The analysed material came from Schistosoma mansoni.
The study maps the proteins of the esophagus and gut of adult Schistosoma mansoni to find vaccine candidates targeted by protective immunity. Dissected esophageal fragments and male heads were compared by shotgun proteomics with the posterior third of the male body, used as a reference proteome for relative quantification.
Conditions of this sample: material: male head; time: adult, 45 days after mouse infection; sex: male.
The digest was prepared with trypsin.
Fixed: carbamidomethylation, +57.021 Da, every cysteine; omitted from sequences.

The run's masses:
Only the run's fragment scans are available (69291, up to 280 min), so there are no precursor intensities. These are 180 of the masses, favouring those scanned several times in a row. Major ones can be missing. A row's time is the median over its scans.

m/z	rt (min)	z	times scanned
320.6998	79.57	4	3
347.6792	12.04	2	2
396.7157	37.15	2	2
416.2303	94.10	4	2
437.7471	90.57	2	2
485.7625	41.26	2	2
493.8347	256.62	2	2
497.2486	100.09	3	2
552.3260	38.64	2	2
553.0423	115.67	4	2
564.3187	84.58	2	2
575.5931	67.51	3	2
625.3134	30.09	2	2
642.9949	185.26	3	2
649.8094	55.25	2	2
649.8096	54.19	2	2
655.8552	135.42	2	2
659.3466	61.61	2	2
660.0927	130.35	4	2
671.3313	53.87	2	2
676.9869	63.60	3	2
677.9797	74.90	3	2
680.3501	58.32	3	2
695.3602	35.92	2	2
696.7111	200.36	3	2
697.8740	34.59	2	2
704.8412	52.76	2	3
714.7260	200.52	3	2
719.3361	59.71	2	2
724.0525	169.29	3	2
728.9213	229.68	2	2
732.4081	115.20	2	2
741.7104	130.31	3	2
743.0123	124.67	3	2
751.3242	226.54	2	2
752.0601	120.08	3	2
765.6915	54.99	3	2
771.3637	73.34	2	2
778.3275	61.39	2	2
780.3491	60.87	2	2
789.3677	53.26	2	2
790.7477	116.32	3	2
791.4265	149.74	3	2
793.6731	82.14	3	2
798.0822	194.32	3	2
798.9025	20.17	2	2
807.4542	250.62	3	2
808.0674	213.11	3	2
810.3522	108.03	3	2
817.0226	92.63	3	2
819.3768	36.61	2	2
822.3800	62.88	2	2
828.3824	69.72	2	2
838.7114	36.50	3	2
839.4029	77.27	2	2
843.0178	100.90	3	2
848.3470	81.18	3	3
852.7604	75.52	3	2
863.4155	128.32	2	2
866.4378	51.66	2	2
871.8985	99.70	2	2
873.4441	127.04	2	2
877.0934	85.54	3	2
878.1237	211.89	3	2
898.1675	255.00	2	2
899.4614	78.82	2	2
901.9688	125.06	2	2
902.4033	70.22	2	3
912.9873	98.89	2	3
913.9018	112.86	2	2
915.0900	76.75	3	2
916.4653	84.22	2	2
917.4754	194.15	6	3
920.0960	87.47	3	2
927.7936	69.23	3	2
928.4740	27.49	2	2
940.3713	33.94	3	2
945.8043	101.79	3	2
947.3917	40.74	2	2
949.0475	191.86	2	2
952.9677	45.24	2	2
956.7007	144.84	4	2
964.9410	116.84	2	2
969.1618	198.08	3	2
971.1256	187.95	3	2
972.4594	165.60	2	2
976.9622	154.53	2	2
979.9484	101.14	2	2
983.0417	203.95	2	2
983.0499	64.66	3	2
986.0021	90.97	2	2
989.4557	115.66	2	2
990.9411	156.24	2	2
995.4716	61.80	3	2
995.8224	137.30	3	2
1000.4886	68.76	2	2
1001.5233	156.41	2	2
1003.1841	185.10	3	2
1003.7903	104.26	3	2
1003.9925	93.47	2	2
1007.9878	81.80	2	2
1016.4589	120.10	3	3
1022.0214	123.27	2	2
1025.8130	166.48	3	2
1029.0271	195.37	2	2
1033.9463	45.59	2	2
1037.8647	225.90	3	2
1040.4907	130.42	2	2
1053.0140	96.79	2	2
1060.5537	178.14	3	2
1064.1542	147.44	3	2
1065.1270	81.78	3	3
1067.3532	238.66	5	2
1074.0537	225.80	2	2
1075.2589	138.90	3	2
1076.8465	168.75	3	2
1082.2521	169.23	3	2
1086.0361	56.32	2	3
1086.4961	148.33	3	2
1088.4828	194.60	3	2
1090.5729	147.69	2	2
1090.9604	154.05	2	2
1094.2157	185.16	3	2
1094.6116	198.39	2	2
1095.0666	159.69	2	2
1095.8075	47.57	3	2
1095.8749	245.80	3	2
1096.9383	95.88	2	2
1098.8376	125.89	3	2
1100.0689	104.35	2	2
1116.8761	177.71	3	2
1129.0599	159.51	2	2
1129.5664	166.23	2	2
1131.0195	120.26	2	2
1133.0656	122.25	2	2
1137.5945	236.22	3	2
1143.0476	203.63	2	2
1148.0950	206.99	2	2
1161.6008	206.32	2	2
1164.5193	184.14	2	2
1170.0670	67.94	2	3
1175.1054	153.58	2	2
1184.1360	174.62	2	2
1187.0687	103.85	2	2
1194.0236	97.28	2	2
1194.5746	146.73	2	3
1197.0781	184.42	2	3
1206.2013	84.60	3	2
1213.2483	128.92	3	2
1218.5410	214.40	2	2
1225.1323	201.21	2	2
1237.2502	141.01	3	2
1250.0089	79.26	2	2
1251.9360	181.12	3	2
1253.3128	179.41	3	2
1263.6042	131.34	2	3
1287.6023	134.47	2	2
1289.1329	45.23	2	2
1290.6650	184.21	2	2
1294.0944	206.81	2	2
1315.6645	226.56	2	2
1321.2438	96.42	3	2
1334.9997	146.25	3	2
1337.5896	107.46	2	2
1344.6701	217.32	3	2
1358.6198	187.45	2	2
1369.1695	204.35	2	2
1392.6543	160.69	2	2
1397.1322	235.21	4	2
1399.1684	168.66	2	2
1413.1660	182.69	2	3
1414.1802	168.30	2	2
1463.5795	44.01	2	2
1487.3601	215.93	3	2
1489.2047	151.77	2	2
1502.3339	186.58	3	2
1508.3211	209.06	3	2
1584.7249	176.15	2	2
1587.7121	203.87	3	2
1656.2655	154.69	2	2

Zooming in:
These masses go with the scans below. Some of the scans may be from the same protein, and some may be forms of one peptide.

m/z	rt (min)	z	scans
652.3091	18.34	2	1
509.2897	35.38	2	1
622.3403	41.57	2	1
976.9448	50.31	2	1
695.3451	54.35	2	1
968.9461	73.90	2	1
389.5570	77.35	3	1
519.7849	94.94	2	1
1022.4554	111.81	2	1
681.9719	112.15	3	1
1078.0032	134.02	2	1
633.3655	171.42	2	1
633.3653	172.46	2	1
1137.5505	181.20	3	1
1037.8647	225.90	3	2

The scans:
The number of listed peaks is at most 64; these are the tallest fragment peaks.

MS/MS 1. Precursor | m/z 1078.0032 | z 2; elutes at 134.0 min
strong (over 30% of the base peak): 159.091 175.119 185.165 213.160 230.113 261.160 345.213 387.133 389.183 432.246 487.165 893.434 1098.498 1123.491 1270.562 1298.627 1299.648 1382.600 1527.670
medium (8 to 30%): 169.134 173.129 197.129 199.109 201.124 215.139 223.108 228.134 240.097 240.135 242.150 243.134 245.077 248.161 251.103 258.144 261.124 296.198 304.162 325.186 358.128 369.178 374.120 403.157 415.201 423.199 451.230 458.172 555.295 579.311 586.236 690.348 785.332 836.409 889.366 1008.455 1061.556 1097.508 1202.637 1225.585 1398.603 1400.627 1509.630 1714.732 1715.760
What each peak is: {"y3": 345.213, "y11": 1270.562, "b2": 213.160, "y4": 432.246, "a2": 185.165, "y8": 893.434, "y10": 1123.491, "y13": 1527.670, "immonium W": 159.091, "b3-H2O": 296.198, "y9": 1008.455, "y5": 579.311, "y6-NH3": 690.348, "y12": 1398.603, "y2": 248.161, "y7": 836.409, "y13-H2O": 1509.630}
Best match: VLTQWEQFDDGEQFSPTK - firm, 99%
Source protein: ORM1-like protein 2 (A0A5K4FFK7)

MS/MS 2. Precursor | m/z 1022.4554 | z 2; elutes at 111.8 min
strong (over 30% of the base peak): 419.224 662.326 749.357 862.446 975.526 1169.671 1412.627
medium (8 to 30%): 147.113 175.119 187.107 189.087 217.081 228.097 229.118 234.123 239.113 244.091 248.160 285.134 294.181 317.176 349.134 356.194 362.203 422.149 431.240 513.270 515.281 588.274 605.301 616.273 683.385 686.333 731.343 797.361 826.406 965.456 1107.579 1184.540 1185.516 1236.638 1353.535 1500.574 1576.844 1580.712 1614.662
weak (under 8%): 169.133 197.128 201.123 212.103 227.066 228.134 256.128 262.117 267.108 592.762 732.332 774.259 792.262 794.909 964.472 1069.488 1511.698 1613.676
What each peak is: {"y3": 431.240, "a2": 234.123, "y2": 294.181, "y1": 147.113, "b12": 1353.535, "b13": 1500.574, "y12-NH3^2": 731.343, "b3": 422.149, "b14": 1613.676, "y8": 964.472, "b2": 262.117}
Best match: NFCGSFTHETGDFIHFK - good, 90%
Source protein: Dynein light chain (G4V850)

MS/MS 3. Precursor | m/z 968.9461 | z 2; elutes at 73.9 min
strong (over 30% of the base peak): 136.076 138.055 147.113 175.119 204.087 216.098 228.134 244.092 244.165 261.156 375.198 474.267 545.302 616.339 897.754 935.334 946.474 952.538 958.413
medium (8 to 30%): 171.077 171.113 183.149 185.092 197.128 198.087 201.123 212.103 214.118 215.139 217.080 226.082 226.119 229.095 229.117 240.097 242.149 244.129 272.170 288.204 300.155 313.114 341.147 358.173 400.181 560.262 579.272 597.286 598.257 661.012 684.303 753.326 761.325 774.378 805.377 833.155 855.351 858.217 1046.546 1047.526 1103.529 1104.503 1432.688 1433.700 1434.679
What each peak is: {"y9": 946.474, "y3": 375.198, "y5": 545.302, "y1": 147.113, "y2": 261.156, "y6": 616.339, "y4": 474.267, "y3-NH3": 358.173, "b2-H2O": 185.092, "y2-NH3": 244.129, "internal-AAV": 242.149}
Best match: TTNESNMNVGCLAAVNNK - good, 90%
Source protein: Tetraspanin (A0A5K4FD80)

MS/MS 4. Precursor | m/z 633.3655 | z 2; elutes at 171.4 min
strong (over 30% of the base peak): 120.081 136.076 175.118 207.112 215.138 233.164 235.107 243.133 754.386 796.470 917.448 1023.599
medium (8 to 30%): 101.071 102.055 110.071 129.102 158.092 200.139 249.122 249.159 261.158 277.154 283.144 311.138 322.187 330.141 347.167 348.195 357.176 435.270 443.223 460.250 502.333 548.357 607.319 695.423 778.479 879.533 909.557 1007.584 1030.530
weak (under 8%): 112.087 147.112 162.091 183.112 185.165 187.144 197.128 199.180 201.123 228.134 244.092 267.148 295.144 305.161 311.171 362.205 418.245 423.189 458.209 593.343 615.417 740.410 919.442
What each peak is: {"immonium F": 120.081, "y1": 175.118, "y6": 796.470, "y8": 1023.599, "a2": 215.138, "b2": 243.133, "y5": 695.423, "b3": 357.176, "immonium E": 102.055, "y7": 909.557, "y4": 548.357, "y1-NH3": 158.092, "y3": 435.270, "y2": 322.187, "y2-NH3": 305.161, "y3-NH3": 418.245, "internal-LTF": 362.205, "immonium R-NH3": 112.087}
Best match: LENLTFLLFR - firm, 99%
Source protein: Dynein light chain (G4V850)
Probably mixed in: SFIYFFLGDR (2+, m/z 632.82): b2 235.107, y3 347.167, y4 460.250, y5 607.319, y6 754.386, y7 917.448, y8 1030.530

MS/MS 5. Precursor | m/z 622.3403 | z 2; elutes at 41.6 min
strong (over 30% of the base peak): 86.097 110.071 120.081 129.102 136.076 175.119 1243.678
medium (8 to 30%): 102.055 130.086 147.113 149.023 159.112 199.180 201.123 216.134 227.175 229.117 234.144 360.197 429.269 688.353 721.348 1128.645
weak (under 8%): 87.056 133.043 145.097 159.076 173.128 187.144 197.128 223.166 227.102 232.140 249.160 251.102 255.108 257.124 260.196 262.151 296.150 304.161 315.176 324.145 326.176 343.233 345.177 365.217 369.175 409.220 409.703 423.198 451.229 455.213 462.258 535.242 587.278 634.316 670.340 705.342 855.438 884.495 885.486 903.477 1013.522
What each peak is: {"immonium L/I": 86.097, "precursor": 1243.678, "y1": 175.119, "y3": 360.197, "y10": 1128.645, "a3": 315.176, "b9-H2O^2": 462.258, "b8": 884.495, "b2-NH3": 255.108, "y6-NH3": 670.340}
Best match: DRATLVLDGQR - good, 90%
Source protein: Sugar nucleotide epimerase related (A0A3Q0KDE7)

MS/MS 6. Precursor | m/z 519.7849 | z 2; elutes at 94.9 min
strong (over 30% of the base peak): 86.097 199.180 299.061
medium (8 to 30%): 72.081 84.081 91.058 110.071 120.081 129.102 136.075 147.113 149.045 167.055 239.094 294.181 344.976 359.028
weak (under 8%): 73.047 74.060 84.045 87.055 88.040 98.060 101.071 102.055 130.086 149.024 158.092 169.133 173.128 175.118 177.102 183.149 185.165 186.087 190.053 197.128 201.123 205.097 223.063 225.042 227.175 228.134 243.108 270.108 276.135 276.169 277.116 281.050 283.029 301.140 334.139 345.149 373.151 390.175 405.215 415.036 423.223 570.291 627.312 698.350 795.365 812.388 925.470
What each peak is: {"immonium L/I": 86.097, "a2": 199.180, "immonium F": 120.081, "y2": 294.181, "y1-H2O": 129.102, "immonium K-NH3": 84.081, "y1": 147.113, "y7": 812.388, "b2": 227.175, "y1-NH3": 130.086, "y3-H2O": 405.215, "y5": 627.312, "y6": 698.350, "internal-NAG": 243.108, "internal-GFE": 334.139, "immonium E-H2O": 84.045, "immonium N": 87.055, "y3": 423.223, "immonium E": 102.055, "y7-NH3": 795.365, "internal-NAGF": 390.175, "y4": 570.291, "y8": 925.470, "internal-AGF": 276.135, "y2-H2O": 276.169}
Best match: LLNAGFEFK - firm, 99%
Source protein: Sugar nucleotide epimerase related (A0A3Q0KDE7)

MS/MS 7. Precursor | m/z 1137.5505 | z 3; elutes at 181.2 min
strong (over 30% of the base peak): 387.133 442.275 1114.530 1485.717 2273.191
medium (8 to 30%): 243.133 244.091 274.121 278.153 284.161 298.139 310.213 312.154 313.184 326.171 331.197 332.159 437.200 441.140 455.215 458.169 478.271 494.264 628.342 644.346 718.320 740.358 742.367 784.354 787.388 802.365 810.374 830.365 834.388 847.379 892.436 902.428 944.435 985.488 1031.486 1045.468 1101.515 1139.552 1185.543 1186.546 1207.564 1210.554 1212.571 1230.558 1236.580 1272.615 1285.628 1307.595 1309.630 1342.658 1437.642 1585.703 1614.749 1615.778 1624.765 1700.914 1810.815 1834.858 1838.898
What each peak is: nothing assigned
Best match: no confident match

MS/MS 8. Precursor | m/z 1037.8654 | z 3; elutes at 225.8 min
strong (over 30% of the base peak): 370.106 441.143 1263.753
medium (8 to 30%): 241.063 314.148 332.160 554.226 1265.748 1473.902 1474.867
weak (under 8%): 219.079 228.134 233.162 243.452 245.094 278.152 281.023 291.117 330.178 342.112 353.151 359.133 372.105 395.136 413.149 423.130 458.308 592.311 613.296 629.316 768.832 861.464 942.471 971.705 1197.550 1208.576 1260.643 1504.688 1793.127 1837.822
What each peak is: nothing assigned
Best match: no confident match

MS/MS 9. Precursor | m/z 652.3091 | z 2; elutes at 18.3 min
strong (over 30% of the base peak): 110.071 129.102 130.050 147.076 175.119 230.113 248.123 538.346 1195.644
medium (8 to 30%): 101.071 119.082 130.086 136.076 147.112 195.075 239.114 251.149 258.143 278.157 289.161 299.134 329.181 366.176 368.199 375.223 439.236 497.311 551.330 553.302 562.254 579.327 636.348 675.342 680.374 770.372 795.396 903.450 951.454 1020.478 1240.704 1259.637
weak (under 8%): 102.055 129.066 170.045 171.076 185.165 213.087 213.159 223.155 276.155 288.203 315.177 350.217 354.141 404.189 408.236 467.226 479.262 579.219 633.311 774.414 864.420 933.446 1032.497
What each peak is: {"y1": 147.076, "y1-NH3": 130.050, "immonium H": 110.071, "b2": 230.113, "y2": 248.123, "b3": 329.181, "immonium Q": 101.071, "b5": 579.327, "b7": 795.396, "a5": 551.330, "b6": 680.374, "b9-H2O": 951.454, "b2-NH3": 213.087, "internal-VLH": 350.217, "y1-H2O": 129.066, "b8-H2O": 864.420, "internal-LHTD": 467.226, "internal-HTD": 354.141}
Best match: TQVLHTDSSSTQ - firm, 99%
Source protein: Dynein light chain (G4V850)

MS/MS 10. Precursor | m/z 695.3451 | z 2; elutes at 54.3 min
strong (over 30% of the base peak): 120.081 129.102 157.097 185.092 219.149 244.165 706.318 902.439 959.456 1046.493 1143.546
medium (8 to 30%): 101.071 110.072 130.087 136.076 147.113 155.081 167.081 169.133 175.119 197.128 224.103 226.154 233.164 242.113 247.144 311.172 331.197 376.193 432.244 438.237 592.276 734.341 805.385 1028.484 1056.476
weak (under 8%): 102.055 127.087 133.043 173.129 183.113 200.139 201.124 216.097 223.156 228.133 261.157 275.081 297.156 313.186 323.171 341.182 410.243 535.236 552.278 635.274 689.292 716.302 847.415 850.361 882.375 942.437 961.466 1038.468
What each peak is: {"y10": 1046.493, "immonium F": 120.081, "y11": 1143.546, "y9": 959.456, "y8": 902.439, "a2": 219.149, "y6": 706.318, "y2": 244.165, "internal-PS-CO": 157.097, "internal-PS": 185.092, "y1-H2O": 129.102, "internal-PSG-H2O": 224.103, "y5": 592.276, "y1": 147.113, "y3": 331.197, "internal-PSG": 242.113, "y2-H2O": 226.154, "b2": 247.144, "internal-PV-CO": 169.133, "internal-PV": 197.128, "y7": 805.385, "y4": 432.244, "internal-GP": 155.081, "y1-NH3": 130.087, "internal-PVN": 311.172, "internal-PS-H2O": 167.081, "y10-H2O": 1028.484, "internal-PSGPV": 438.237, "internal-NC": 275.081, "internal-PSGPVN": 552.278, "y3-H2O": 313.186, "internal-GP-CO": 127.087, "internal-SGPV": 341.182, "y9-NH3": 942.437, "y6-NH3": 689.292, "immonium C(cam)": 133.043}
Best match: VFPSGPVNCTSPK - firm, 99%
Source protein: Sugar nucleotide epimerase related (A0A3Q0KDE7)

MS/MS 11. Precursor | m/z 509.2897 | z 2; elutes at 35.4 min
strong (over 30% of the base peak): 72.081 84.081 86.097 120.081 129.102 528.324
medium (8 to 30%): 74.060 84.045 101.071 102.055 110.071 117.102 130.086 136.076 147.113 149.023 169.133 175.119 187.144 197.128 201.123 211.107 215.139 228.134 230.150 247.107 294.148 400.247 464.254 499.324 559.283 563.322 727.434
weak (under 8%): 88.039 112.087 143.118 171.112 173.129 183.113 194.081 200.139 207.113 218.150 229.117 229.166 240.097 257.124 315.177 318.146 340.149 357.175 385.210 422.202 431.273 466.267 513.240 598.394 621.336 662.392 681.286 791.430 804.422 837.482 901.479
What each peak is: {"immonium V": 72.081, "y1-H2O": 129.102, "immonium K-NH3": 84.081, "immonium F": 120.081, "a2": 169.133, "y1": 147.113, "y1-NH3": 130.086, "immonium Q-NH3": 84.045, "immonium Q": 101.071, "y2-NH3": 201.123, "b2": 197.128, "immonium T": 74.060, "y4": 466.267, "y2": 218.150, "y2-H2O": 200.139, "y7-NH3": 804.422}
Best match: PVQQVTFAK - tentative, 60%
Source protein: Sugar nucleotide epimerase related (A0A3Q0KDE7), if the peptide is right

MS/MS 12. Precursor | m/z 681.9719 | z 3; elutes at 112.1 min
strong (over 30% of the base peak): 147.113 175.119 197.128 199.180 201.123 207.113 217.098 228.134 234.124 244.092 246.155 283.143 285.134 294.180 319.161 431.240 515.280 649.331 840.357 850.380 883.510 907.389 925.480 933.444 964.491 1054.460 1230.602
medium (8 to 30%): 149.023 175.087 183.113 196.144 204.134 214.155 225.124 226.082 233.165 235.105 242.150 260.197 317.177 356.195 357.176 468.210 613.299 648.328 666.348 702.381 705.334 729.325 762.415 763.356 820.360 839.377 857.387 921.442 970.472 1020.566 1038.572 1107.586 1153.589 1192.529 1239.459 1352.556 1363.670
Same neutral mass as scan 2, at another charge and at about the same time. Shared peaks include scan 2's y1, y2, y3 and y8.
What each peak is: {"a2": 234.124, "y3": 431.240, "y1": 147.113, "y8": 964.491, "y2": 294.180, "y10": 1230.602}
Best match: NFCGSFTHETGDFIHFK - good, 90%
Source protein: Dynein light chain (G4V850)

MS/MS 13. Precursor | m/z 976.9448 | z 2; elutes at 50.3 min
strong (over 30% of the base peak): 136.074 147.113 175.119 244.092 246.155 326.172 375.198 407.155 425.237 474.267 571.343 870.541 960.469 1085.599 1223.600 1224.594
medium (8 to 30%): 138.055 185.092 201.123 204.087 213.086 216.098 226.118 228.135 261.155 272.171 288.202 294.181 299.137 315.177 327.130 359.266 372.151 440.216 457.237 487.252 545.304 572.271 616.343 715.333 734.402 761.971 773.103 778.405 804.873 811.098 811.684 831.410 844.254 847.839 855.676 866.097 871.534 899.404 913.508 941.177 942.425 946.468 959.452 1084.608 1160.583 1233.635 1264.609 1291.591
Relative to scan 3, the neutral mass is about 16.00 Da heavier. Shared peaks include scan 3's y1, y2, y3, y4, y5, y6 and y9.
What each peak is: {"y1": 147.113, "y3": 375.198, "y4": 474.267, "y6": 616.343, "y2": 261.155, "y5": 545.304, "b2-H2O": 185.092, "y9": 946.468, "b3-H2O": 299.137, "y4-NH3": 457.237}
Best match: TTNESNM(ox)NVGCLAAVNNK - good, 90%
Source protein: Tetraspanin (A0A5K4FD80)

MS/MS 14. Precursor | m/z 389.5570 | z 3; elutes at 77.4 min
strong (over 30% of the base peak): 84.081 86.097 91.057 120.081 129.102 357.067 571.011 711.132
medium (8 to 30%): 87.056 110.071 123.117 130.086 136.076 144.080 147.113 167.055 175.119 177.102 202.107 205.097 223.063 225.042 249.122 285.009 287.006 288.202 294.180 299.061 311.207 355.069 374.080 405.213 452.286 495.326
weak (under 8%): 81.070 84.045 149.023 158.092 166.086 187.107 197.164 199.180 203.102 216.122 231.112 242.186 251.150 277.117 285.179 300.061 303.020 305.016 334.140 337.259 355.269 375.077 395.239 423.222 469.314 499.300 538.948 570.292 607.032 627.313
Compared with scan 6, the neutral mass is about 128.09 Da heavier. Shared peaks include scan 6's y1, y2, y3, y4 and y5. Moved by the same mass: that scan's b2 to 355.269 (b3 here).
What each peak is: {"immonium F": 120.081, "immonium K-NH3": 84.081, "immonium L/I": 86.097, "y1-H2O": 129.102, "y1": 147.113, "y2": 294.180, "y1-NH3": 130.086, "y3-H2O": 405.213, "b4-NH3": 452.286, "immonium N": 87.056, "y5": 627.313, "b3": 355.269, "immonium E-H2O": 84.045, "b4": 469.314, "y4": 570.292, "y3": 423.222, "internal-GFE": 334.140, "b2": 242.186, "b3-H2O": 337.259}
Best match: KLLNAGFEFK - firm, 99%
Source protein: Sugar nucleotide epimerase related (A0A3Q0KDE7)

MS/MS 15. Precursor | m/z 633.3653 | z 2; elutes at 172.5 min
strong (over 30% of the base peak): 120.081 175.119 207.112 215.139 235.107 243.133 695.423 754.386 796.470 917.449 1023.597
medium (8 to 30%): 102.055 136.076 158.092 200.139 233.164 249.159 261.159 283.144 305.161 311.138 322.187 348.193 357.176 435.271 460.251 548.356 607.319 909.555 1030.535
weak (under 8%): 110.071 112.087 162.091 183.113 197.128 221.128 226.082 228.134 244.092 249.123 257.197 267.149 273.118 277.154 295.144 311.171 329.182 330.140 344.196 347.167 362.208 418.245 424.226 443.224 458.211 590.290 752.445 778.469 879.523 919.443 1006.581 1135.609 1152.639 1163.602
Same precursor as scan 4. The peaks in common include scan 4's y1, y2, y3, y4, y5, y6, y7 and y8.
What each peak is: {"y6": 796.470, "y1": 175.119, "immonium F": 120.081, "a2": 215.139, "y8": 1023.597, "y5": 695.423, "b2": 243.133, "b3": 357.176, "y7": 909.555, "internal-FL-CO": 233.164, "y4": 548.356, "internal-FL": 261.159, "y3": 435.271, "internal-NL-CO": 200.139, "y2-NH3": 305.161, "y1-NH3": 158.092, "y2": 322.187, "immonium E": 102.055, "internal-LTF": 362.208, "y9": 1152.639, "internal-TF": 249.123, "internal-EN": 244.092, "y3-NH3": 418.245, "internal-NL": 228.134, "y9-NH3": 1135.609, "immonium R-NH3": 112.087, "internal-EN-H2O": 226.082, "a3": 329.182, "internal-TF-CO": 221.128, "internal-LTF-H2O": 344.196}
Best match: LENLTFLLFR - firm, 99%
Source protein: Dynein light chain (G4V850)
Probably mixed in: SFIYFFLGDR (2+, m/z 632.82): b2 235.107, y3 347.167, b3 348.193, y4 460.251, y5 607.319, y6 754.386, y7 917.449, y8 1030.535

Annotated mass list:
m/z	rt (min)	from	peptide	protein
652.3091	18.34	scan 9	TQVLHTDSSSTQ	Dynein light chain (G4V850)
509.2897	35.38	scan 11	PVQQVTFAK (uncertain)	Sugar nucleotide epimerase related (A0A3Q0KDE7), if the peptide is right
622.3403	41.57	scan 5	DRATLVLDGQR	Sugar nucleotide epimerase related (A0A3Q0KDE7)
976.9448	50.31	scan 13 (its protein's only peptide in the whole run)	TTNESNM(ox)NVGCLAAVNNK	Tetraspanin (A0A5K4FD80) (rests on one peptide)
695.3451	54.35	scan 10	VFPSGPVNCTSPK	Sugar nucleotide epimerase related (A0A3Q0KDE7)
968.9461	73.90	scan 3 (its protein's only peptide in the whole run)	TTNESNMNVGCLAAVNNK	Tetraspanin (A0A5K4FD80) (rests on one peptide)
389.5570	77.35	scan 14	KLLNAGFEFK	Sugar nucleotide epimerase related (A0A3Q0KDE7)
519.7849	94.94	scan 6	LLNAGFEFK	Sugar nucleotide epimerase related (A0A3Q0KDE7)
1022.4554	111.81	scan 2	NFCGSFTHETGDFIHFK	Dynein light chain (G4V850)
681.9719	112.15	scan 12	NFCGSFTHETGDFIHFK	Dynein light chain (G4V850)
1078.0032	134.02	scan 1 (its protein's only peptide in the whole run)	VLTQWEQFDDGEQFSPTK	ORM1-like protein 2 (A0A5K4FFK7) (rests on one peptide)
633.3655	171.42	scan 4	LENLTFLLFR	Dynein light chain (G4V850)
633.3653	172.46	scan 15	LENLTFLLFR	Dynein light chain (G4V850)
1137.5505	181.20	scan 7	unlabelled	-
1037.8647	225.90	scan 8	unlabelled	-

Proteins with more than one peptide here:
- Scans 2, 4, 9, 12 and 15: 3 peptides of Dynein light chain (G4V850). These scans cover residues 61-87 and 93-104 of its 104 residues.
- Scans 5, 6, 10 and 14: 4 peptides of Sugar nucleotide epimerase related (A0A3Q0KDE7). These scans cover residues 217-229, 268-278 and 283-292 of its 310 residues. Scan 11 may belong here too.